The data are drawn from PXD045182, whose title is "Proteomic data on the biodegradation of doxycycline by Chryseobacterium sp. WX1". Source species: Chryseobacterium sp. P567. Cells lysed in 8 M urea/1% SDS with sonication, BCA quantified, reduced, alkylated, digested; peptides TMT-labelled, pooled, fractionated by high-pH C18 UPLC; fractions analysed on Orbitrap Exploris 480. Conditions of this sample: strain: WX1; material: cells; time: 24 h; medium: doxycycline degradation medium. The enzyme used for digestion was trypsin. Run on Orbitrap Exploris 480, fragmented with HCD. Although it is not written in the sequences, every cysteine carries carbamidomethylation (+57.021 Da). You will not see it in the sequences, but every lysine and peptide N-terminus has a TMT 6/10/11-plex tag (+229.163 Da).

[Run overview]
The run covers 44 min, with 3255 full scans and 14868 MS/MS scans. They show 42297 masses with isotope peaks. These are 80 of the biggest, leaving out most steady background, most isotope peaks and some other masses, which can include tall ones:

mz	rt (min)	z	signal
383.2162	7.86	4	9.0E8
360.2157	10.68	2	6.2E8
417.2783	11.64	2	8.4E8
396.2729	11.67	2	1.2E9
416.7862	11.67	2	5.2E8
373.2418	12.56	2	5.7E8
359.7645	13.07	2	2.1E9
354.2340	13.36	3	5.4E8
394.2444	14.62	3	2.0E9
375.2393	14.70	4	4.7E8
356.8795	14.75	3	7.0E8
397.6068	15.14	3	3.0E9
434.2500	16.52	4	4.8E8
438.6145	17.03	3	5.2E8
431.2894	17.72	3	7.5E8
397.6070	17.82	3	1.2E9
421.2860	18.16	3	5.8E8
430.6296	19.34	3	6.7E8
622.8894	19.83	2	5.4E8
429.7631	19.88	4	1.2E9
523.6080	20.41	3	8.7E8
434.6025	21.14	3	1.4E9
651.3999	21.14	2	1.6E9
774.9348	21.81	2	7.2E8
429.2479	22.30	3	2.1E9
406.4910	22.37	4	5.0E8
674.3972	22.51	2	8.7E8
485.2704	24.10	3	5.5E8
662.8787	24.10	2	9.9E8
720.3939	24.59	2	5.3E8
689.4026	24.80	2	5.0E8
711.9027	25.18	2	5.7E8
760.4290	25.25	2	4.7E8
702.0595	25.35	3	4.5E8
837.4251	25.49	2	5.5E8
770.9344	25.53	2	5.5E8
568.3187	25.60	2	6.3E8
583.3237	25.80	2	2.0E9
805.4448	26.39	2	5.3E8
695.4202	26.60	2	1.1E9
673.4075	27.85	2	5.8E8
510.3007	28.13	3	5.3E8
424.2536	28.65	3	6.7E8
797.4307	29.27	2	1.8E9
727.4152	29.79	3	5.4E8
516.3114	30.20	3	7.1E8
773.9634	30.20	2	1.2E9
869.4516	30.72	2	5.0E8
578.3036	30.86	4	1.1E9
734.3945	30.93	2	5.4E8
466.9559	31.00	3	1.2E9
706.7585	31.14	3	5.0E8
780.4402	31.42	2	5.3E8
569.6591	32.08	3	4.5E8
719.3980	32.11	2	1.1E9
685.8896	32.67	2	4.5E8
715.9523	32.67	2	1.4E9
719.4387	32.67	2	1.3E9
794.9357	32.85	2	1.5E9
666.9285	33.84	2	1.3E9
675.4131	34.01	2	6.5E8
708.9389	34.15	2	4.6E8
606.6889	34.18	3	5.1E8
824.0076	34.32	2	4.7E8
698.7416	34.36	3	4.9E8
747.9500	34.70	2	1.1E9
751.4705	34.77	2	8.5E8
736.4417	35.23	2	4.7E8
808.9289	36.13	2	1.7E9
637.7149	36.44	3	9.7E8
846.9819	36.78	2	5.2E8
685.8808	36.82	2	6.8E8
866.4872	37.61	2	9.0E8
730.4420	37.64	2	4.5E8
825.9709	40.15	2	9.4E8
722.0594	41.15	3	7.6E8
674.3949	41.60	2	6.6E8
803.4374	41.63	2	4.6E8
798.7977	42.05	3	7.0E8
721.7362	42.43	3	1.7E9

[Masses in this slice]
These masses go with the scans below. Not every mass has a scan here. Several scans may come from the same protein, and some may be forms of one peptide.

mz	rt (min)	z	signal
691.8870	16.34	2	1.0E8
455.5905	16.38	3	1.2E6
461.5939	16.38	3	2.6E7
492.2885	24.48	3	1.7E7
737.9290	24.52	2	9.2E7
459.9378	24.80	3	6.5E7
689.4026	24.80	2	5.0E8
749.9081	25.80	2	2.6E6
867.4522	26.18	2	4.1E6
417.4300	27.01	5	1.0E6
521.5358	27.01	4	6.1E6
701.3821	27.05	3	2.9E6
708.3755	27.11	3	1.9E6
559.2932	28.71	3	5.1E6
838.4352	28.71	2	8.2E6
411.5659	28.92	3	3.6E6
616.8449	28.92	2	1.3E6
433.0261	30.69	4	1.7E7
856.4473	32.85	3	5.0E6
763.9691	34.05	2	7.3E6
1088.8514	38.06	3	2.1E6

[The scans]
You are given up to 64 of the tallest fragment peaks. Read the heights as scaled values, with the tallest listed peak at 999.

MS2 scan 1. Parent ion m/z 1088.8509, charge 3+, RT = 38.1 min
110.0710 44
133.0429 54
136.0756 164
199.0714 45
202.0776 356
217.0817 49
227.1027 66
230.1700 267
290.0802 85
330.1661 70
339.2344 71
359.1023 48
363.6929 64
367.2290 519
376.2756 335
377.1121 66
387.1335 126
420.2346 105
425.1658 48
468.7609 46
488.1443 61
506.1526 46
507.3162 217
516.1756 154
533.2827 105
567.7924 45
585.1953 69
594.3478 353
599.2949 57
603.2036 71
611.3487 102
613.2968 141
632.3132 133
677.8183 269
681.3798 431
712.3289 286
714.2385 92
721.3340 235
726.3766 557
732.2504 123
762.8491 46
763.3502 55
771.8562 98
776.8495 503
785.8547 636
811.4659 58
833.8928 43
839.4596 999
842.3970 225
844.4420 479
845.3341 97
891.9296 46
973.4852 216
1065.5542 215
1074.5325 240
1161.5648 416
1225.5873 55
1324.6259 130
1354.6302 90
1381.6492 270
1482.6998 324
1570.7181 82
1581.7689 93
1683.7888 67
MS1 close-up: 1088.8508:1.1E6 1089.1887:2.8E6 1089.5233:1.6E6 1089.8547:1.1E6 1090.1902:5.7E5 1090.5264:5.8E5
First choice: HPFDLPECESELVTGYSTEYSSMK
Match confidence: almost certain
Source protein: NADH-quinone oxidoreductase subunit H (nuoH, A0A411DPH0, Chryseobacterium indologenes)
Marked peaks:
110.0710 44 imm H
133.0429 54 imm C(cam)
136.0756 164 imm Y
199.0714 45 internal ES-H2O
202.0776 356 none
217.0817 49 internal ES
227.1027 66 internal PE
230.1700 267 whole tag
290.0802 85 internal EC
330.1661 70 internal SEL
339.2344 71 a1
359.1023 48 internal CES-H2O
363.6929 64 b4^2+
367.2290 519 b1
376.2756 335 y1
377.1121 66 internal CES
387.1335 126 internal PEC
420.2346 105 b5^2+
425.1658 48 none
468.7609 46 b6^2+
488.1443 61 none
506.1526 46 internal ECES
507.3162 217 y2
516.1756 154 internal PECE
533.2827 105 b7^2+
567.7924 45 none
585.1953 69 none
594.3478 353 y3
599.2949 57 none
603.2036 71 internal PECES
611.3487 102 b3
613.2968 141 b8^2+
632.3132 133 none
677.8183 269 b9^2+
681.3798 431 y4
712.3289 286 b10-H2O^2+
714.2385 92 none
721.3340 235 b10^2+
726.3766 557 b4
732.2504 123 internal PECESE
762.8491 46 none
763.3502 55 none
771.8562 98 none
776.8495 503 b11-H2O^2+
785.8547 636 b11^2+
811.4659 58 a5
833.8928 43 none
839.4596 999 b5
842.3970 225 b12^2+
844.4420 479 y5
845.3341 97 none
891.9296 46 b13^2+
973.4852 216 y6
1065.5542 215 b7
1074.5325 240 y7
1161.5648 416 y8
1225.5873 55 b8
1324.6259 130 y9
1354.6302 90 b9
1381.6492 270 y10
1482.6998 324 y11
1570.7181 82 none
1581.7689 93 y12
1683.7888 67 b12

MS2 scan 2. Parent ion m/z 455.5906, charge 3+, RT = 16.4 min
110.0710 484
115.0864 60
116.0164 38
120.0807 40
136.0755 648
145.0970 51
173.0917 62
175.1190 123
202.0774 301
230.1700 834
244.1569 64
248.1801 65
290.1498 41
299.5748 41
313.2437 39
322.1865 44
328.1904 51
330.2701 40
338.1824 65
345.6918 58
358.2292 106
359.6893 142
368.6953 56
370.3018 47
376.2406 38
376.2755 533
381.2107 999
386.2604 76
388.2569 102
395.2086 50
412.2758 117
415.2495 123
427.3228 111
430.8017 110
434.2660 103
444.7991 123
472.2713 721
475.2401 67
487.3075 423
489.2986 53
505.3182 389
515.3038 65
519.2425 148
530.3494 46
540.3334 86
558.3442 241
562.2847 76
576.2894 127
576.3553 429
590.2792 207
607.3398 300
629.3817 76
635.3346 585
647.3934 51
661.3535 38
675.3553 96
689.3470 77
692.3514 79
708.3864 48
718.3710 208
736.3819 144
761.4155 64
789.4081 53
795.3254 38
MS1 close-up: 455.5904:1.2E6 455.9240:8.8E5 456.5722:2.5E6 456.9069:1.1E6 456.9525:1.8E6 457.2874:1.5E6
First choice: QGGYT[Dehydrated]AAEK
Match confidence: about even
Alternative assignments: QGGYTAAE[Dehydrated]K (less likely)
Too few site-determining ions to place the modification firmly.
Source protein: NADH-quinone oxidoreductase subunit F (AOB46_18555, A0A0N0IUK7, Chryseobacterium indologenes), if the peptide is right
Marked peaks for the first candidate:
110.0710 484 none
115.0864 60 none
116.0164 38 none
120.0807 40 none
136.0755 648 imm Y
145.0970 51 none
173.0917 62 none
175.1190 123 none
202.0774 301 none
230.1700 834 whole tag
244.1569 64 y2-H2O^2+
248.1801 65 none
290.1498 41 none
299.5748 41 none
313.2437 39 none
322.1865 44 none
328.1904 51 none
330.2701 40 none
338.1824 65 none
345.6918 58 none
358.2292 106 b1
359.6893 142 none
368.6953 56 none
370.3018 47 none
376.2406 38 none
376.2755 533 y1
381.2107 999 none
386.2604 76 none
388.2569 102 none
395.2086 50 none
412.2758 117 none
415.2495 123 b2
427.3228 111 none
430.8017 110 none
434.2660 103 none
444.7991 123 none
472.2713 721 b3
475.2401 67 none
487.3075 423 y2-H2O
489.2986 53 none
505.3182 389 y2
515.3038 65 none
519.2425 148 none
530.3494 46 none
540.3334 86 none
558.3442 241 y3-H2O
562.2847 76 none
576.2894 127 none
576.3553 429 y3
590.2792 207 none
607.3398 300 a4
629.3817 76 y4-H2O
635.3346 585 b4
647.3934 51 y4
661.3535 38 none
675.3553 96 none
689.3470 77 none
692.3514 79 none
708.3864 48 none
718.3710 208 b5
736.3819 144 none
761.4155 64 a6
789.4081 53 b6
795.3254 38 none

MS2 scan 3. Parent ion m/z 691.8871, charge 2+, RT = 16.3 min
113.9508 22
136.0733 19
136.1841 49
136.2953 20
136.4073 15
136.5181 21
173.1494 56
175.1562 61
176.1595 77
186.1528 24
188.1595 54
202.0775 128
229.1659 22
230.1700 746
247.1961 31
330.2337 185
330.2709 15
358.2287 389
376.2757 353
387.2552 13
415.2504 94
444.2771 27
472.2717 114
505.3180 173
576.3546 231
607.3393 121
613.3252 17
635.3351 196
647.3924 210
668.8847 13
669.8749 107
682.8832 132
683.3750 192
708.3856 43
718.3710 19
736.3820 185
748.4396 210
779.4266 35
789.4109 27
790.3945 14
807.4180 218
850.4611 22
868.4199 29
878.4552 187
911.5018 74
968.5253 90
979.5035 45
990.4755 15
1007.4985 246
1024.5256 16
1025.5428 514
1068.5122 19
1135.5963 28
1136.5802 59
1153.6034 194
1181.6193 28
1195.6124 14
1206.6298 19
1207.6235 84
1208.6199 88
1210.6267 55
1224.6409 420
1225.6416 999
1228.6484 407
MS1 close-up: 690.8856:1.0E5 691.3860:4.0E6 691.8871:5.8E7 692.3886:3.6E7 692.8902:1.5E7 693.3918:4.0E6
First choice: QGGYTAAEK
Match confidence: almost certain
Source protein: NADH-quinone oxidoreductase subunit F (AOB46_18555, A0A0N0IUK7, Chryseobacterium indologenes)
Marked peaks:
113.9508 22 none
136.0733 19 imm Y
136.1841 49 none
136.2953 20 none
136.4073 15 none
136.5181 21 none
173.1494 56 none
175.1562 61 none
176.1595 77 none
186.1528 24 none
188.1595 54 none
202.0775 128 none
229.1659 22 none
230.1700 746 whole tag
247.1961 31 none
330.2337 185 a1
330.2709 15 none
358.2287 389 b1
376.2757 353 y1
387.2552 13 a2
415.2504 94 b2
444.2771 27 a3
472.2717 114 b3
505.3180 173 y2
576.3546 231 y3
607.3393 121 a4
613.3252 17 none
635.3351 196 b4
647.3924 210 y4
668.8847 13 none
669.8749 107 none
682.8832 132 precursor-H2O^2+
683.3750 192 precursor-NH3^2+
708.3856 43 a5
718.3710 19 b5-H2O
736.3820 185 b5
748.4396 210 y5
779.4266 35 a6
789.4109 27 b6-H2O
790.3945 14 b6-NH3
807.4180 218 b6
850.4611 22 a7
868.4199 29 none
878.4552 187 b7
911.5018 74 y6
968.5253 90 y7
979.5035 45 a8
990.4755 15 b8-NH3
1007.4985 246 b8
1024.5256 16 none
1025.5428 514 y8
1068.5122 19 none
1135.5963 28 none
1136.5802 59 none
1153.6034 194 none
1181.6193 28 none
1195.6124 14 none
1206.6298 19 none
1207.6235 84 none
1208.6199 88 none
1210.6267 55 none
1224.6409 420 none
1225.6416 999 none
1228.6484 407 none

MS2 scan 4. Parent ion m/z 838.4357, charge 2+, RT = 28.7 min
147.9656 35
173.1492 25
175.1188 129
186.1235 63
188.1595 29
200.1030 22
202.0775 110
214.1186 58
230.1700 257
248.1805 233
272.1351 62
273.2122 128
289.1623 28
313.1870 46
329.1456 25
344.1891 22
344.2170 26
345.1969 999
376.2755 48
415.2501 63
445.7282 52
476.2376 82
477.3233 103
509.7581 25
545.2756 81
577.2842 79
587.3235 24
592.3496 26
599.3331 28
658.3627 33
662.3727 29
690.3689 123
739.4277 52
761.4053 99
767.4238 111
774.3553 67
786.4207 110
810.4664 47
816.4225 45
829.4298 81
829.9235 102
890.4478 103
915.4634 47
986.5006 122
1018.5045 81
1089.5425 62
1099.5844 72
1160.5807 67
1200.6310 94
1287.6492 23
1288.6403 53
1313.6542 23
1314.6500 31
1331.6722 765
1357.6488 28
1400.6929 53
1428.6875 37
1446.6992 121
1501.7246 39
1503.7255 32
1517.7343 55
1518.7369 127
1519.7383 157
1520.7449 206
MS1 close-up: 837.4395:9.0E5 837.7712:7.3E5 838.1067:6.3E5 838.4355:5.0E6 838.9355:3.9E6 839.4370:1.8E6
First choice: N[Deamidated]MTIAEQAAQVNR
Match confidence: almost certain
Source protein: Inosine-5'-monophosphate dehydrogenase (guaB, A0A411DHV2, Chryseobacterium indologenes)
Marked peaks:
147.9656 35 none
173.1492 25 none
175.1188 129 y1
186.1235 63 internal VN-CO
188.1595 29 none
200.1030 22 internal QA
202.0775 110 none
214.1186 58 internal VN
230.1700 257 whole tag
248.1805 233 none
272.1351 62 y2-NH3
273.2122 128 none
289.1623 28 y2
313.1870 46 none
329.1456 25 internal AEQ
344.1891 22 none
344.2170 26 none
345.1969 999 b1
376.2755 48 none
415.2501 63 none
445.7282 52 none
476.2376 82 b2
477.3233 103 none
509.7581 25 none
545.2756 81 none
577.2842 79 b3
587.3235 24 y5
592.3496 26 none
599.3331 28 none
658.3627 33 y6
662.3727 29 a4
690.3689 123 b4
739.4277 52 none
761.4053 99 b5
767.4238 111 none
774.3553 67 none
786.4207 110 y7
810.4664 47 none
816.4225 45 none
829.4298 81 precursor-H2O^2+
829.9235 102 precursor-NH3^2+
890.4478 103 b6
915.4634 47 y8
986.5006 122 y9
1018.5045 81 b7
1089.5425 62 b8
1099.5844 72 y10
1160.5807 67 b9
1200.6310 94 y11
1287.6492 23 none
1288.6403 53 b10
1313.6542 23 y12-H2O
1314.6500 31 y12-NH3
1331.6722 765 y12
1357.6488 28 none
1400.6929 53 none
1428.6875 37 none
1446.6992 121 none
1501.7246 39 none
1503.7255 32 none
1517.7343 55 none
1518.7369 127 none
1519.7383 157 none
1520.7449 206 none

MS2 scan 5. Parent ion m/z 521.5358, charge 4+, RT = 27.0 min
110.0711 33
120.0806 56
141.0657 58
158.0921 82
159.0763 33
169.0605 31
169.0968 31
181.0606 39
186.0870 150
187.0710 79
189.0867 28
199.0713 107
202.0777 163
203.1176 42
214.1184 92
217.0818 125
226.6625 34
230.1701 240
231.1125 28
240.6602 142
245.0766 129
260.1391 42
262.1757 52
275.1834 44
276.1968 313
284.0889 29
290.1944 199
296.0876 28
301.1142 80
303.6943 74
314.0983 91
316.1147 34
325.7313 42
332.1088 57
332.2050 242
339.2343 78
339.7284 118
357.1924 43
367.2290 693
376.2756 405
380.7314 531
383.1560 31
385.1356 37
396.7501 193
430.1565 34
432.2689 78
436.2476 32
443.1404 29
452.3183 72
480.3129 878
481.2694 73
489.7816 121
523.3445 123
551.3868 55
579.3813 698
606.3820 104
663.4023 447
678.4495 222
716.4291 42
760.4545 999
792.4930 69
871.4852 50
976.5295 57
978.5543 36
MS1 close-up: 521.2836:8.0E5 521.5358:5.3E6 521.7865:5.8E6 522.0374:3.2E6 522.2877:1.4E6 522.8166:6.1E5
First choice: HLVVNADESEPGT[Dehydrated]FK
Match confidence: highly likely
Source protein: NADH-quinone oxidoreductase subunit F (AOB46_18555, A0A0N0IUK7, Chryseobacterium indologenes)
Marked peaks:
110.0711 33 imm H
120.0806 56 imm F
141.0657 58 internal GT[Dehydrated]
158.0921 82 internal NA-CO
159.0763 33 internal AD-CO
169.0605 31 none
169.0968 31 none
181.0606 39 none
186.0870 150 internal NA
187.0710 79 internal AD
189.0867 28 internal ES-CO
199.0713 107 internal ES-H2O
202.0777 163 none
203.1176 42 internal T[Dehydrated]F-CO
214.1184 92 internal VN
217.0818 125 internal ES
226.6625 34 none
230.1701 240 whole tag
231.1125 28 internal T[Dehydrated]F
240.6602 142 b2^2+
245.0766 129 internal DE
260.1391 42 none
262.1757 52 y2^2+
275.1834 44 none
276.1968 313 none
284.0889 29 none
290.1944 199 b3^2+
296.0876 28 none
301.1142 80 internal NAD
303.6943 74 y3^2+
314.0983 91 internal DES-H2O
316.1147 34 internal ADE
325.7313 42 none
332.1088 57 internal DES
332.2050 242 y4^2+
339.2343 78 a1
339.7284 118 b4^2+
357.1924 43 none
367.2290 693 b1
376.2756 405 y1
380.7314 531 y5^2+
383.1560 31 none
385.1356 37 none
396.7501 193 b5^2+
430.1565 34 internal NADE
432.2689 78 b6^2+
436.2476 32 y6-H2O^2+
443.1404 29 none
452.3183 72 a2
480.3129 878 b2
481.2694 73 b7-NH3^2+
489.7816 121 b7^2+
523.3445 123 y2
551.3868 55 a3
579.3813 698 b3
606.3820 104 y3
663.4023 447 y4
678.4495 222 b4
716.4291 42 none
760.4545 999 y5
792.4930 69 b5
871.4852 50 y6-H2O
976.5295 57 y7
978.5543 36 b7

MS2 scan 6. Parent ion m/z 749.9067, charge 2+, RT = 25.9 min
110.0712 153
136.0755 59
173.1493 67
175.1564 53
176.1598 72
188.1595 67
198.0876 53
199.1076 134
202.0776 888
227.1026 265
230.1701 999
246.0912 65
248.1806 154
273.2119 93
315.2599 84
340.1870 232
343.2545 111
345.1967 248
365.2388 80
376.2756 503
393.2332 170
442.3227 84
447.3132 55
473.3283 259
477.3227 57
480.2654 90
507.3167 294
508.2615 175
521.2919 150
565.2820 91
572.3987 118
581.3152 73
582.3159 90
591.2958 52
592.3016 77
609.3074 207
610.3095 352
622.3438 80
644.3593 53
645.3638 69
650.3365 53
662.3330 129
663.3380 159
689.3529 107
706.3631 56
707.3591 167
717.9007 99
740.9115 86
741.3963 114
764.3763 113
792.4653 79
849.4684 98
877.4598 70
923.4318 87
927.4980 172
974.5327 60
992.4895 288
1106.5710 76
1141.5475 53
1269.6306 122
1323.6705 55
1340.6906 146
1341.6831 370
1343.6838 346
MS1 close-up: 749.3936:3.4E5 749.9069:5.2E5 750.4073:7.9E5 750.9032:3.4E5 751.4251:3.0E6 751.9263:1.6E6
First choice: YQENLDMK
Match confidence: highly likely
Source protein: Inosine-5'-monophosphate dehydrogenase (guaB, A0A411DHV2, Chryseobacterium indologenes)
Marked peaks:
110.0712 153 none
136.0755 59 imm Y
173.1493 67 none
175.1564 53 none
176.1598 72 none
188.1595 67 none
198.0876 53 none
199.1076 134 none
202.0776 888 none
227.1026 265 none
230.1701 999 whole tag
246.0912 65 none
248.1806 154 none
273.2119 93 none
315.2599 84 none
340.1870 232 none
343.2545 111 none
345.1967 248 none
365.2388 80 a1
376.2756 503 y1
393.2332 170 b1
442.3227 84 none
447.3132 55 none
473.3283 259 none
477.3227 57 none
480.2654 90 none
507.3167 294 y2
508.2615 175 none
521.2919 150 b2
565.2820 91 none
572.3987 118 none
581.3152 73 none
582.3159 90 none
591.2958 52 none
592.3016 77 none
609.3074 207 none
610.3095 352 none
622.3438 80 y3
644.3593 53 none
645.3638 69 none
650.3365 53 b3
662.3330 129 none
663.3380 159 none
689.3529 107 none
706.3631 56 none
707.3591 167 none
717.9007 99 none
740.9115 86 none
741.3963 114 none
764.3763 113 b4
792.4653 79 none
849.4684 98 y5
877.4598 70 b5
923.4318 87 none
927.4980 172 none
974.5327 60 none
992.4895 288 b6
1106.5710 76 y7
1141.5475 53 none
1269.6306 122 none
1323.6705 55 none
1340.6906 146 none
1341.6831 370 none
1343.6838 346 none

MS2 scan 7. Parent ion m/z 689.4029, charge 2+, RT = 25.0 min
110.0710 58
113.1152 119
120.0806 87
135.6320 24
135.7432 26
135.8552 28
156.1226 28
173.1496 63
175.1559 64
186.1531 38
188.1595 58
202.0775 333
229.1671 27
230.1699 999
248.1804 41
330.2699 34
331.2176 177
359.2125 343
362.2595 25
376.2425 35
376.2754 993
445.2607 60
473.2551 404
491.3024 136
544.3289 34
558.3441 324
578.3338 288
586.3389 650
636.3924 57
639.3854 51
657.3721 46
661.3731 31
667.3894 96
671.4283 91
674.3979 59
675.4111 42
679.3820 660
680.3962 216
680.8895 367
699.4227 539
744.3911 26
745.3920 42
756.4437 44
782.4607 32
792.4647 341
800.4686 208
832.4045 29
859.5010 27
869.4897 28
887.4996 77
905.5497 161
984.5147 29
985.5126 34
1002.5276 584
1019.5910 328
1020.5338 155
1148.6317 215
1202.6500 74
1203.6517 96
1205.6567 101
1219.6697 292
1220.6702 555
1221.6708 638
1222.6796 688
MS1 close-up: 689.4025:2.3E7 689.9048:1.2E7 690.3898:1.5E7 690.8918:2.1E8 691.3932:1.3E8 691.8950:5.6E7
First choice: ENLITSDK
Match confidence: almost certain
Source protein: a variant or close relative of Inosine-5'-monophosphate dehydrogenase (guaB, A0A411DHV2, Chryseobacterium indologenes)
Marked peaks:
110.0710 58 none
113.1152 119 none
120.0806 87 none
135.6320 24 none
135.7432 26 none
135.8552 28 none
156.1226 28 none
173.1496 63 none
175.1559 64 none
186.1531 38 none
188.1595 58 none
202.0775 333 none
229.1671 27 none
230.1699 999 whole tag
248.1804 41 none
330.2699 34 none
331.2176 177 a1
359.2125 343 b1
362.2595 25 none
376.2425 35 none
376.2754 993 y1
445.2607 60 a2
473.2551 404 b2
491.3024 136 y2
544.3289 34 none
558.3441 324 a3
578.3338 288 y3
586.3389 650 b3
636.3924 57 none
639.3854 51 none
657.3721 46 none
661.3731 31 y4-H2O
667.3894 96 none
671.4283 91 a4
674.3979 59 none
675.4111 42 none
679.3820 660 y4
680.3962 216 precursor-H2O^2+
680.8895 367 precursor-NH3^2+
699.4227 539 b4
744.3911 26 none
745.3920 42 none
756.4437 44 none
782.4607 32 b5-H2O
792.4647 341 y5
800.4686 208 b5
832.4045 29 none
859.5010 27 none
869.4897 28 b6-H2O
887.4996 77 b6
905.5497 161 y6
984.5147 29 b7-H2O
985.5126 34 b7-H2O M+1
1002.5276 584 b7
1019.5910 328 y7
1020.5338 155 none
1148.6317 215 none
1202.6500 74 none
1203.6517 96 none
1205.6567 101 none
1219.6697 292 none
1220.6702 555 none
1221.6708 638 none
1222.6796 688 none

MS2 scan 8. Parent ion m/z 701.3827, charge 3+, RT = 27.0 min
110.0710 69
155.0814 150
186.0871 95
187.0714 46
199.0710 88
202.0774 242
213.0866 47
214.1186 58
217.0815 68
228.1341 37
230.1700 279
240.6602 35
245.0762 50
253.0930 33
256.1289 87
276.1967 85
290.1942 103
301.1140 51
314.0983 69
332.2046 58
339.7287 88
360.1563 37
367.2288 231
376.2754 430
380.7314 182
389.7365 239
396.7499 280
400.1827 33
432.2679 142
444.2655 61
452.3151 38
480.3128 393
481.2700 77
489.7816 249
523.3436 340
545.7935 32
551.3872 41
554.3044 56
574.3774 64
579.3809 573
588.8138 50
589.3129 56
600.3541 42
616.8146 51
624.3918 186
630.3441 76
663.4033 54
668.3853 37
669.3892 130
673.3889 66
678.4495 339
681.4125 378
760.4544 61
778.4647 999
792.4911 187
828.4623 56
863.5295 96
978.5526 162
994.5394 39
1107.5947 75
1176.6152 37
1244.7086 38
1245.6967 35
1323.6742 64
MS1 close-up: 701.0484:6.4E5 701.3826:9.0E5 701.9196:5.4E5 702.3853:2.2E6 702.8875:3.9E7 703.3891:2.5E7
First choice: HLVVNADESEPGTFK picked at isotope +1
Match confidence: almost certain
Source protein: NADH-quinone oxidoreductase subunit F (AOB46_18555, A0A0N0IUK7, Chryseobacterium indologenes)
Marked peaks:
110.0710 69 imm H
155.0814 150 internal PG
186.0871 95 internal NA
187.0714 46 internal AD
199.0710 88 internal ES-H2O
202.0774 242 none
213.0866 47 none
214.1186 58 internal VN
217.0815 68 internal ES
228.1341 37 none
230.1700 279 whole tag
240.6602 35 b2^2+
245.0762 50 internal DE
253.0930 33 none
256.1289 87 internal PGT
276.1967 85 none
290.1942 103 b3^2+
301.1140 51 internal NAD
314.0983 69 none
332.2046 58 y4-H2O^2+
339.7287 88 b4^2+
360.1563 37 none
367.2288 231 b1
376.2754 430 y1
380.7314 182 y5-H2O^2+
389.7365 239 y5^2+
396.7499 280 b5^2+
400.1827 33 internal VNAD
432.2679 142 b6^2+
444.2655 61 none
452.3151 38 a2
480.3128 393 b2
481.2700 77 b7-NH3^2+
489.7816 249 b7^2+
523.3436 340 y2
545.7935 32 b8-NH3^2+
551.3872 41 a3
554.3044 56 b8^2+
574.3774 64 none
579.3809 573 b3
588.8138 50 b9-H2O^2+
589.3129 56 b9-H2O^2+ M+1
600.3541 42 none
616.8146 51 none
624.3918 186 y3
630.3441 76 none
663.4033 54 y4-H2O
668.3853 37 none
669.3892 130 none
673.3889 66 none
678.4495 339 b4
681.4125 378 y4
760.4544 61 y5-H2O
778.4647 999 y5
792.4911 187 b5
828.4623 56 none
863.5295 96 b6
978.5526 162 b7
994.5394 39 y7
1107.5947 75 b8
1176.6152 37 b9-H2O
1244.7086 38 none
1245.6967 35 none
1323.6742 64 b10

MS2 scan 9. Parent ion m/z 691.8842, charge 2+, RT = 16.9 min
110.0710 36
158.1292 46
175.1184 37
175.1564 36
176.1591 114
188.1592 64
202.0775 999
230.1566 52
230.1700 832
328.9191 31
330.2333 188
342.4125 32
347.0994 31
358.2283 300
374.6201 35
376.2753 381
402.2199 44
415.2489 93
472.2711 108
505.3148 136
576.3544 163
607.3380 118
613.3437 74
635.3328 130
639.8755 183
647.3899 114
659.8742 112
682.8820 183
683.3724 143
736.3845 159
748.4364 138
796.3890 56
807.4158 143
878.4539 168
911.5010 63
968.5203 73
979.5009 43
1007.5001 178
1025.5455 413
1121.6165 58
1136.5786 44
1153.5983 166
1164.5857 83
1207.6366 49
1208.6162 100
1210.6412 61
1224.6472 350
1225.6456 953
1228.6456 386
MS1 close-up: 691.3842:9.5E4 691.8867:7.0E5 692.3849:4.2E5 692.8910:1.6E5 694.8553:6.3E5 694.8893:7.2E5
The same precursor as scan 3. The peaks in common include scan 3's y1, y2, y3, y4, y5, y6, y7 and y8.
First choice: QGGYTAAEK
Match confidence: almost certain
Source protein: NADH-quinone oxidoreductase subunit F (AOB46_18555, A0A0N0IUK7, Chryseobacterium indologenes)
Marked peaks:
110.0710 36 none
158.1292 46 none
175.1184 37 none
175.1564 36 none
176.1591 114 none
188.1592 64 none
202.0775 999 none
230.1566 52 none
230.1700 832 whole tag
328.9191 31 none
330.2333 188 a1
342.4125 32 none
347.0994 31 none
358.2283 300 b1
374.6201 35 none
376.2753 381 y1
402.2199 44 none
415.2489 93 b2
472.2711 108 b3
505.3148 136 y2
576.3544 163 y3
607.3380 118 a4
613.3437 74 none
635.3328 130 b4
639.8755 183 none
647.3899 114 y4
659.8742 112 none
682.8820 183 precursor-H2O^2+
683.3724 143 precursor-NH3^2+
736.3845 159 b5
748.4364 138 y5
796.3890 56 none
807.4158 143 b6
878.4539 168 b7
911.5010 63 y6
968.5203 73 y7
979.5009 43 a8
1007.5001 178 b8
1025.5455 413 y8
1121.6165 58 none
1136.5786 44 none
1153.5983 166 none
1164.5857 83 none
1207.6366 49 none
1208.6162 100 none
1210.6412 61 none
1224.6472 350 none
1225.6456 953 none
1228.6456 386 none

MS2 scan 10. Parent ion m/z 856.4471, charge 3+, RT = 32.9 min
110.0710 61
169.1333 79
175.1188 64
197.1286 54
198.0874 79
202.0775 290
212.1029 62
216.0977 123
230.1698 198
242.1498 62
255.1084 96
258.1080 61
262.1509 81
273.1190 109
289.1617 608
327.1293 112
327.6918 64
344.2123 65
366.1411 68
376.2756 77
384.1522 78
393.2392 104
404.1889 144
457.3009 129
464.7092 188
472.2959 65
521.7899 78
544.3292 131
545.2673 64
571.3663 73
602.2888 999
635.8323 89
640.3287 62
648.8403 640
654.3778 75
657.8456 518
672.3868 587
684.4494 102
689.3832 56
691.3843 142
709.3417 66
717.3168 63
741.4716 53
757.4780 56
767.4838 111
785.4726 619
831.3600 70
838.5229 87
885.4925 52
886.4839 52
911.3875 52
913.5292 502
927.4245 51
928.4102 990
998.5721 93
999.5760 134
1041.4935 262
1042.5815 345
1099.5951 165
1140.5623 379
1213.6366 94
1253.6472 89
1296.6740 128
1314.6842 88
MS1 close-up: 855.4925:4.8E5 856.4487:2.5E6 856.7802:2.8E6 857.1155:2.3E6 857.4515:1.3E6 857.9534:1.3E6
First choice: NISQLQEGNTIVIPNDPTN[Deamidated]GGR
Match confidence: almost certain
Source protein: a variant or close relative of Lipoprotein (EU348_06795, A0A411DKS1, Chryseobacterium indologenes)
Marked peaks:
110.0710 61 none
169.1333 79 none
175.1188 64 y1
197.1286 54 none
198.0874 79 internal SQ-H2O
202.0775 290 none
212.1029 62 internal PN
216.0977 123 internal SQ
230.1698 198 whole tag
242.1498 62 internal QL
255.1084 96 internal GNT-H2O
258.1080 61 internal QE
262.1509 81 none
273.1190 109 internal GNT
289.1617 608 y3
327.1293 112 internal PND
327.6918 64 none
344.2123 65 b1
366.1411 68 none
376.2756 77 none
384.1522 78 none
393.2392 104 none
404.1889 144 y4
457.3009 129 b2
464.7092 188 y9^2+
472.2959 65 none
521.7899 78 none
544.3292 131 b3
545.2673 64 none
571.3663 73 none
602.2888 999 y6
635.8323 89 none
640.3287 62 none
648.8403 640 none
654.3778 75 b4-H2O
657.8456 518 none
672.3868 587 b4
684.4494 102 none
689.3832 56 none
691.3843 142 none
709.3417 66 none
717.3168 63 y7
741.4716 53 none
757.4780 56 a5
767.4838 111 none
785.4726 619 b5
831.3600 70 y8
838.5229 87 none
885.4925 52 none
886.4839 52 none
911.3875 52 y9-NH3
913.5292 502 b6
927.4245 51 none
928.4102 990 y9
998.5721 93 none
999.5760 134 none
1041.4935 262 y10
1042.5815 345 b7
1099.5951 165 b8
1140.5623 379 y11
1213.6366 94 b9
1253.6472 89 y12
1296.6740 128 b10-H2O
1314.6842 88 b10

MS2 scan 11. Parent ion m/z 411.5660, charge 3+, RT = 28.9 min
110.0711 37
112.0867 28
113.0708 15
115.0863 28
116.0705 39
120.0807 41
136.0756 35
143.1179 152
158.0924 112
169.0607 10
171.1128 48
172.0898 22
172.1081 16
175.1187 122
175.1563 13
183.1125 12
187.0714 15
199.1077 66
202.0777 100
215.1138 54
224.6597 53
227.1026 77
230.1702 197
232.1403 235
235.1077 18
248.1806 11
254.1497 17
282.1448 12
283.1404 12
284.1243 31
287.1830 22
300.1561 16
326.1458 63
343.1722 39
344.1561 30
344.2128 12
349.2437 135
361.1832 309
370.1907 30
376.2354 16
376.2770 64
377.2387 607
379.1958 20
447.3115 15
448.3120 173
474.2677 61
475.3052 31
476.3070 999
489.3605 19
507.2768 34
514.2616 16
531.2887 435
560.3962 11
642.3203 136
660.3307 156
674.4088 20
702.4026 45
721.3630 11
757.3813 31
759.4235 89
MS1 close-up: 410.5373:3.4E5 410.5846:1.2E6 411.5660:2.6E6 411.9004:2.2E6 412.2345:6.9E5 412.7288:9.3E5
First choice: FVPEGIEGR
Match confidence: almost certain
Source protein: Inosine-5'-monophosphate dehydrogenase (guaB, A0A411DHV2, Chryseobacterium indologenes)
Marked peaks:
110.0711 37 none
112.0867 28 imm R-NH3
113.0708 15 none
115.0863 28 none
116.0705 39 none
120.0807 41 imm F
136.0756 35 none
143.1179 152 internal GI-CO
158.0924 112 y1-NH3
169.0607 10 internal EG-H2O
171.1128 48 internal GI
172.0898 22 y3-H2O^2+
172.1081 16 none
175.1187 122 y1
175.1563 13 none
183.1125 12 none
187.0714 15 internal EG
199.1077 66 internal PE-CO
202.0777 100 none
215.1138 54 y2-NH3
224.6597 53 none
227.1026 77 internal PE
230.1702 197 whole tag
232.1403 235 y2
235.1077 18 none
248.1806 11 none
254.1497 17 none
282.1448 12 internal EGI-H2O
283.1404 12 none
284.1243 31 internal PEG
287.1830 22 none
300.1561 16 internal EGI
326.1458 63 none
343.1722 39 y3-H2O
344.1561 30 y3-NH3
344.2128 12 none
349.2437 135 a1
361.1832 309 y3
370.1907 30 y7-H2O^2+
376.2354 16 none
376.2770 64 none
377.2387 607 b1
379.1958 20 y7^2+
447.3115 15 none
448.3120 173 a2
474.2677 61 y4
475.3052 31 none
476.3070 999 b2
489.3605 19 none
507.2768 34 none
514.2616 16 y5-NH3
531.2887 435 y5
560.3962 11 none
642.3203 136 y6-H2O
660.3307 156 y6
674.4088 20 a4
702.4026 45 b4
721.3630 11 none
757.3813 31 y7
759.4235 89 b5

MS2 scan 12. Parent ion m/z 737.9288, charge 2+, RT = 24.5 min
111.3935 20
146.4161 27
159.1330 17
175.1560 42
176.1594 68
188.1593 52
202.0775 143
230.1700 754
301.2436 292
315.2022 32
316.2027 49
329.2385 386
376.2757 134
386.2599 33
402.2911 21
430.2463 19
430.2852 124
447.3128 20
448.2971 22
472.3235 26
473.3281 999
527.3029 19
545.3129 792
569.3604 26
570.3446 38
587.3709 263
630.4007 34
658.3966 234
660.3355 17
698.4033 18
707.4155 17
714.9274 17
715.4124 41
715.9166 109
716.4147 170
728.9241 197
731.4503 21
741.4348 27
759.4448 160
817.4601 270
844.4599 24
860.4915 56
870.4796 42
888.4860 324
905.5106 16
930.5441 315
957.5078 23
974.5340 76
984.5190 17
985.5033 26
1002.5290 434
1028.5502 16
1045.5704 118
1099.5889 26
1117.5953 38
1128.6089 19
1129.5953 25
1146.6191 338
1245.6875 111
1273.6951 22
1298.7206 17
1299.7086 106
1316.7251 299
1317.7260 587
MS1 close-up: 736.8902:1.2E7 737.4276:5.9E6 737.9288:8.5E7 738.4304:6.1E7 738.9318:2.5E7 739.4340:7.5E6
First choice: VTDITENPK
Match confidence: almost certain
Source protein: Lipoprotein (EU348_06795, A0A411DKS1, Chryseobacterium indologenes)
Marked peaks:
111.3935 20 none
146.4161 27 none
159.1330 17 none
175.1560 42 none
176.1594 68 none
188.1593 52 none
202.0775 143 none
230.1700 754 whole tag
301.2436 292 a1
315.2022 32 none
316.2027 49 none
329.2385 386 b1
376.2757 134 y1
386.2599 33 none
402.2911 21 a2
430.2463 19 none
430.2852 124 b2
447.3128 20 none
448.2971 22 none
472.3235 26 none
473.3281 999 y2
527.3029 19 b3-H2O
545.3129 792 b3
569.3604 26 y3-H2O
570.3446 38 y3-NH3
587.3709 263 y3
630.4007 34 a4
658.3966 234 b4
660.3355 17 none
698.4033 18 y4-H2O
707.4155 17 none
714.9274 17 none
715.4124 41 none
715.9166 109 none
716.4147 170 y4
728.9241 197 precursor-H2O^2+
731.4503 21 a5
741.4348 27 b5-H2O
759.4448 160 b5
817.4601 270 y5
844.4599 24 none
860.4915 56 a6
870.4796 42 b6-H2O
888.4860 324 b6
905.5106 16 none
930.5441 315 y6
957.5078 23 none
974.5340 76 a7
984.5190 17 b7-H2O
985.5033 26 b7-NH3
1002.5290 434 b7
1028.5502 16 y7-NH3
1045.5704 118 y7
1099.5889 26 b8
1117.5953 38 none
1128.6089 19 y8-H2O
1129.5953 25 y8-NH3
1146.6191 338 y8
1245.6875 111 none
1273.6951 22 none
1298.7206 17 none
1299.7086 106 none
1316.7251 299 none
1317.7260 587 none

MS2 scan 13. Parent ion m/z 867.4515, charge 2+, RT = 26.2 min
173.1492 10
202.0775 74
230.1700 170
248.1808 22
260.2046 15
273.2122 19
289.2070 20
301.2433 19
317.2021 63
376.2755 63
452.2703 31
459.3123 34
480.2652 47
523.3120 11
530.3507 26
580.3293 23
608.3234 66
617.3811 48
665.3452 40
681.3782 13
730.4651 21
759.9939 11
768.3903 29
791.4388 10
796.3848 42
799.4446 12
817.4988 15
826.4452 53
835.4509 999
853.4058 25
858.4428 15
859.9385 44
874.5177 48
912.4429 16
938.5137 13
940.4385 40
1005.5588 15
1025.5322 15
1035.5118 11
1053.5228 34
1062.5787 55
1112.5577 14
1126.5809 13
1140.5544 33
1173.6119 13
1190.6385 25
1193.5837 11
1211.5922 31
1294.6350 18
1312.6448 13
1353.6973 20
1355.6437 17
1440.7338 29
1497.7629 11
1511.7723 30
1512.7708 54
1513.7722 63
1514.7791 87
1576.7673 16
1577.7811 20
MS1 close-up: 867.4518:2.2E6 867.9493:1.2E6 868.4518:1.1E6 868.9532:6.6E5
First choice: SYQGMGSLSAM[Oxidation]K
Match confidence: almost certain
Source protein: Inosine-5'-monophosphate dehydrogenase (guaB, A0A411DHV2, Chryseobacterium indologenes)
Marked peaks:
173.1492 10 none
202.0775 74 none
230.1700 170 whole tag
248.1808 22 none
260.2046 15 none
273.2122 19 none
289.2070 20 a1
301.2433 19 none
317.2021 63 b1
376.2755 63 y1
452.2703 31 a2
459.3123 34 y2-CH4SO
480.2652 47 b2
523.3120 11 y2
530.3507 26 y3-CH4SO
580.3293 23 a3
608.3234 66 b3
617.3811 48 y4-CH4SO
665.3452 40 b4
681.3782 13 y4
730.4651 21 y5-CH4SO
759.9939 11 none
768.3903 29 a5
791.4388 10 none
796.3848 42 b5
799.4446 12 none
817.4988 15 y6-CH4SO
826.4452 53 none
835.4509 999 precursor-CH4SO^2+
853.4058 25 b6
858.4428 15 precursor-H2O^2+
859.9385 44 none
874.5177 48 y7-CH4SO
912.4429 16 a7
938.5137 13 y7
940.4385 40 b7
1005.5588 15 y8-CH4SO
1025.5322 15 a8
1035.5118 11 b8-H2O
1053.5228 34 b8
1062.5787 55 y9-CH4SO
1112.5577 14 a9
1126.5809 13 y9
1140.5544 33 b9
1173.6119 13 none
1190.6385 25 y10-CH4SO
1193.5837 11 b10-H2O
1211.5922 31 b10
1294.6350 18 b11-CH4SO
1312.6448 13 none
1353.6973 20 y11-CH4SO
1355.6437 17 none
1440.7338 29 none
1497.7629 11 none
1511.7723 30 none
1512.7708 54 none
1513.7722 63 none
1514.7791 87 none
1576.7673 16 none
1577.7811 20 none

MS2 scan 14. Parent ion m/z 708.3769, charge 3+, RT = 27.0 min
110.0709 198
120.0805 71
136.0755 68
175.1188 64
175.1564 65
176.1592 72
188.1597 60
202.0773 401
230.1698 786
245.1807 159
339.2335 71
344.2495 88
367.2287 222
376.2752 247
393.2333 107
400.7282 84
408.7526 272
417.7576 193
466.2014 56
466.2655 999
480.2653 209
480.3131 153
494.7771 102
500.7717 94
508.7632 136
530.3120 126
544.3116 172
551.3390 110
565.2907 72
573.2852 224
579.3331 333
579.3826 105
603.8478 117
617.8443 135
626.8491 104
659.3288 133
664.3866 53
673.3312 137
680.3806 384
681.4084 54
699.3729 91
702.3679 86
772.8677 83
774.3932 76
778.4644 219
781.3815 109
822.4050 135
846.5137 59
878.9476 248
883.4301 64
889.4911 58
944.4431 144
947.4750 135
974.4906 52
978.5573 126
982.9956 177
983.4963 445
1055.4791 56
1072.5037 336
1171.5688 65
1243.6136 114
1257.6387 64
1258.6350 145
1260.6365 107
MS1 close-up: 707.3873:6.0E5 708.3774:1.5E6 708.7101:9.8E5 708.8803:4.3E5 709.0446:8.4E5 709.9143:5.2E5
Compared with scan 5, the neutral mass is about 39.99 Da heavier. The peaks in common include scan 5's b1, b2, b3, b7 and y1.
First choice: HLVVNADESEPGTFK with a sodium ion in place of a proton (+21.982 Da); the site is not settled
Match confidence: highly likely
Source protein: NADH-quinone oxidoreductase subunit F (AOB46_18555, A0A0N0IUK7, Chryseobacterium indologenes)
Marked peaks:
110.0709 198 imm H
120.0805 71 imm F
136.0755 68 none
175.1188 64 none
175.1564 65 none
176.1592 72 none
188.1597 60 none
202.0773 401 none
230.1698 786 whole tag
245.1807 159 none
339.2335 71 a1
344.2495 88 none
367.2287 222 b1
376.2752 247 y1
393.2333 107 none
400.7282 84 none
408.7526 272 none
417.7576 193 none
466.2014 56 none
466.2655 999 none
480.2653 209 none
480.3131 153 b2
494.7771 102 none
500.7717 94 none
508.7632 136 y7^2+
530.3120 126 none
544.3116 172 none
551.3390 110 none
565.2907 72 none
573.2852 224 y8^2+
579.3331 333 none
579.3826 105 b3
603.8478 117 none
617.8443 135 none
626.8491 104 none
659.3288 133 none
664.3866 53 y4-NH3
673.3312 137 b10^2+
680.3806 384 none
681.4084 54 y4
699.3729 91 none
702.3679 86 precursor-H2O^3+
772.8677 83 y12^2+
774.3932 76 none
778.4644 219 y5
781.3815 109 none
822.4050 135 y13^2+
846.5137 59 none
878.9476 248 y14^2+
883.4301 64 none
889.4911 58 none
944.4431 144 none
947.4750 135 none
974.4906 52 none
978.5573 126 b7
982.9956 177 none
983.4963 445 none
1055.4791 56 none
1072.5037 336 none
1171.5688 65 none
1243.6136 114 none
1257.6387 64 none
1258.6350 145 none
1260.6365 107 none

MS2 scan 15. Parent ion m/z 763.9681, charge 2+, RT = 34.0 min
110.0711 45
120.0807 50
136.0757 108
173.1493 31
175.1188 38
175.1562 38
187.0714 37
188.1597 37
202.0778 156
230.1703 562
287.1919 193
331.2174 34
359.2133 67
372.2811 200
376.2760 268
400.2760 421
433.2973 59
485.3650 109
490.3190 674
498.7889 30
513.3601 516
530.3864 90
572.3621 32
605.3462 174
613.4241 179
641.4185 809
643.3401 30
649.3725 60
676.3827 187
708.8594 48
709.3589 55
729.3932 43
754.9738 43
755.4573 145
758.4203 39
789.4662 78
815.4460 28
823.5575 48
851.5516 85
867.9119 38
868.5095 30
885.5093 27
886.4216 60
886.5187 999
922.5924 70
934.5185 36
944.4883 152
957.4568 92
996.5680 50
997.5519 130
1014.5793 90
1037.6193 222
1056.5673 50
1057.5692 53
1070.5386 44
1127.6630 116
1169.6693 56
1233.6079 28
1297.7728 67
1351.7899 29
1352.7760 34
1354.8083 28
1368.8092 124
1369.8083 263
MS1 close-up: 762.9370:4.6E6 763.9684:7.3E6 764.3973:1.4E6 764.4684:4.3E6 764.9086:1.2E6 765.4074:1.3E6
First choice: GLLQPLADGGK
Match confidence: almost certain
Source protein: NADH-quinone oxidoreductase subunit H (nuoH, A0A411DPH0, Chryseobacterium indologenes)
Marked peaks:
110.0711 45 none
120.0807 50 none
136.0757 108 none
173.1493 31 none
175.1188 38 none
175.1562 38 none
187.0714 37 internal AD
188.1597 37 none
202.0778 156 none
230.1703 562 whole tag
287.1919 193 b1
331.2174 34 none
359.2133 67 none
372.2811 200 a2
376.2760 268 y1
400.2760 421 b2
433.2973 59 y2
485.3650 109 a3
490.3190 674 y3
498.7889 30 y8-H2O^2+
513.3601 516 b3
530.3864 90 none
572.3621 32 none
605.3462 174 y4
613.4241 179 a4
641.4185 809 b4
643.3401 30 none
649.3725 60 none
676.3827 187 y5
708.8594 48 none
709.3589 55 none
729.3932 43 none
754.9738 43 none
755.4573 145 precursor-NH3^2+
758.4203 39 none
789.4662 78 y6
815.4460 28 none
823.5575 48 a6
851.5516 85 b6
867.9119 38 none
868.5095 30 y7-H2O
885.5093 27 none
886.4216 60 none
886.5187 999 y7
922.5924 70 b7
934.5185 36 none
944.4883 152 none
957.4568 92 none
996.5680 50 y8-H2O
997.5519 130 y8-NH3
1014.5793 90 y8
1037.6193 222 b8
1056.5673 50 none
1057.5692 53 none
1070.5386 44 none
1127.6630 116 y9
1169.6693 56 none
1233.6079 28 none
1297.7728 67 none
1351.7899 29 none
1352.7760 34 none
1354.8083 28 none
1368.8092 124 none
1369.8083 263 none

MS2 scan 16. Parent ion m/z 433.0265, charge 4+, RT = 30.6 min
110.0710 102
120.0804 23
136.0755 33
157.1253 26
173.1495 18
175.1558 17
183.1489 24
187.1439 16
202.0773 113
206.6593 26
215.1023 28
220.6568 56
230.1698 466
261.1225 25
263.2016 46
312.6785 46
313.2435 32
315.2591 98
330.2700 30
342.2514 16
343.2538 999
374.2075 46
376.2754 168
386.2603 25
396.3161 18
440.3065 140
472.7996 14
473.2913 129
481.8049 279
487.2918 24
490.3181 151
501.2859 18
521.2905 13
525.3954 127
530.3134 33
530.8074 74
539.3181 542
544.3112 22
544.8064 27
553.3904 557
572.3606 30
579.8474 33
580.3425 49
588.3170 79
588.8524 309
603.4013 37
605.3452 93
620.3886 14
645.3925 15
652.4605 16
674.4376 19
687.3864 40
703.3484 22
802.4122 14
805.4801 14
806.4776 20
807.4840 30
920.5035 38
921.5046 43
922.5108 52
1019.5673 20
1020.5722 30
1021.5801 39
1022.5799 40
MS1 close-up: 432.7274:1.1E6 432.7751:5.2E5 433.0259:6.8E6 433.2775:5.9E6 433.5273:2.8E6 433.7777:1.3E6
First choice: LPIVDKDNK
Match confidence: almost certain
Source protein: Inosine-5'-monophosphate dehydrogenase (guaB, A0A411DHV2, Chryseobacterium indologenes)
Marked peaks:
110.0710 102 none
120.0804 23 none
136.0755 33 none
157.1253 26 none
173.1495 18 none
175.1558 17 none
183.1489 24 none
187.1439 16 none
202.0773 113 none
206.6593 26 none
215.1023 28 internal VD
220.6568 56 none
230.1698 466 whole tag
261.1225 25 none
263.2016 46 none
312.6785 46 none
313.2435 32 none
315.2591 98 a1
330.2700 30 none
342.2514 16 none
343.2538 999 b1
374.2075 46 none
376.2754 168 y1
386.2603 25 none
396.3161 18 none
440.3065 140 b2
472.7996 14 y4-H2O^2+
473.2913 129 y2-NH3
481.8049 279 y4^2+
487.2918 24 none
490.3181 151 y2
501.2859 18 none
521.2905 13 none
525.3954 127 a3
530.3134 33 y5-H2O^2+
530.8074 74 y5-NH3^2+
539.3181 542 y5^2+
544.3112 22 none
544.8064 27 none
553.3904 557 b3
572.3606 30 internal VDK
579.8474 33 y6-H2O^2+
580.3425 49 y6-NH3^2+
588.3170 79 y3-NH3
588.8524 309 y6^2+
603.4013 37 none
605.3452 93 y3
620.3886 14 b7^2+
645.3925 15 y7^2+
652.4605 16 b4
674.4376 19 none
687.3864 40 internal VDKD
703.3484 22 none
802.4122 14 none
805.4801 14 none
806.4776 20 none
807.4840 30 none
920.5035 38 none
921.5046 43 none
922.5108 52 none
1019.5673 20 none
1020.5722 30 none
1021.5801 39 none
1022.5799 40 none

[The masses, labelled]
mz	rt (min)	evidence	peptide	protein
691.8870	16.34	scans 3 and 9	QGGYTAAEK	NADH-quinone oxidoreductase subunit F (A0A0N0IUK7)
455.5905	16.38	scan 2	QGGYT[Dehydrated]AAEK (uncertain)	NADH-quinone oxidoreductase subunit F (A0A0N0IUK7), if the peptide is right
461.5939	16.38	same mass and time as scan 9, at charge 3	QGGYTAAEK	NADH-quinone oxidoreductase subunit F (A0A0N0IUK7)
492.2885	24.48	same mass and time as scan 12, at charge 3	VTDITENPK	Lipoprotein (A0A411DKS1)
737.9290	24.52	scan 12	VTDITENPK	Lipoprotein (A0A411DKS1)
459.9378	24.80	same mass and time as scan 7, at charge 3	ENLITSDK	a variant or close relative of guaB
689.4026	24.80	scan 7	ENLITSDK	a variant or close relative of guaB
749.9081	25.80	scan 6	YQENLDMK	guaB
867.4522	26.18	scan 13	SYQGMGSLSAM[Oxidation]K	guaB
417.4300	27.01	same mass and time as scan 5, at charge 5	HLVVNADESEPGT[Dehydrated]FK	NADH-quinone oxidoreductase subunit F (A0A0N0IUK7)
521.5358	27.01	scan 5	HLVVNADESEPGT[Dehydrated]FK	NADH-quinone oxidoreductase subunit F (A0A0N0IUK7)
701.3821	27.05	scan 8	HLVVNADESEPGTFK picked at isotope +1	NADH-quinone oxidoreductase subunit F (A0A0N0IUK7)
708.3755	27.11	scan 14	HLVVNADESEPGTFK, carrying a sodium ion in place of a proton (+21.982 Da) at an undetermined site	NADH-quinone oxidoreductase subunit F (A0A0N0IUK7)
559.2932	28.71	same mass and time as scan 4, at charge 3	N[Deamidated]MTIAEQAAQVNR	guaB
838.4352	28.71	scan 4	N[Deamidated]MTIAEQAAQVNR	guaB
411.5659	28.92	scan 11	FVPEGIEGR	guaB
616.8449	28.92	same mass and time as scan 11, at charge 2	FVPEGIEGR	guaB
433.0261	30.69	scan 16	LPIVDKDNK	guaB
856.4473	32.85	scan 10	NISQLQEGNTIVIPNDPTN[Deamidated]GGR	a variant or close relative of Lipoprotein (A0A411DKS1)
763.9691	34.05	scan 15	GLLQPLADGGK	nuoH
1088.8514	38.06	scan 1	HPFDLPECESELVTGYSTEYSSMK	nuoH

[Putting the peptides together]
- Scans 1 and 15: 2 peptides of NADH-quinone oxidoreductase subunit H (nuoH, A0A411DPH0, Chryseobacterium indologenes). These scans cover residues 49-59 and 225-248 of its 354 residues.
- Scans 3, 5, 8, 9 and 14: 2 peptides of NADH-quinone oxidoreductase subunit F (AOB46_18555, A0A0N0IUK7, Chryseobacterium indologenes). These scans cover residues 24-32 and 76-90 of its 452 residues. Scan 2 may belong here too.
- Scans 4, 6, 7, 11, 13 and 16: 6 peptides of Inosine-5'-monophosphate dehydrogenase (guaB, A0A411DHV2, Chryseobacterium indologenes) or of its close relatives.
- Scans 10 and 12: 2 peptides of Lipoprotein (EU348_06795, A0A411DKS1, Chryseobacterium indologenes) or of its close relatives.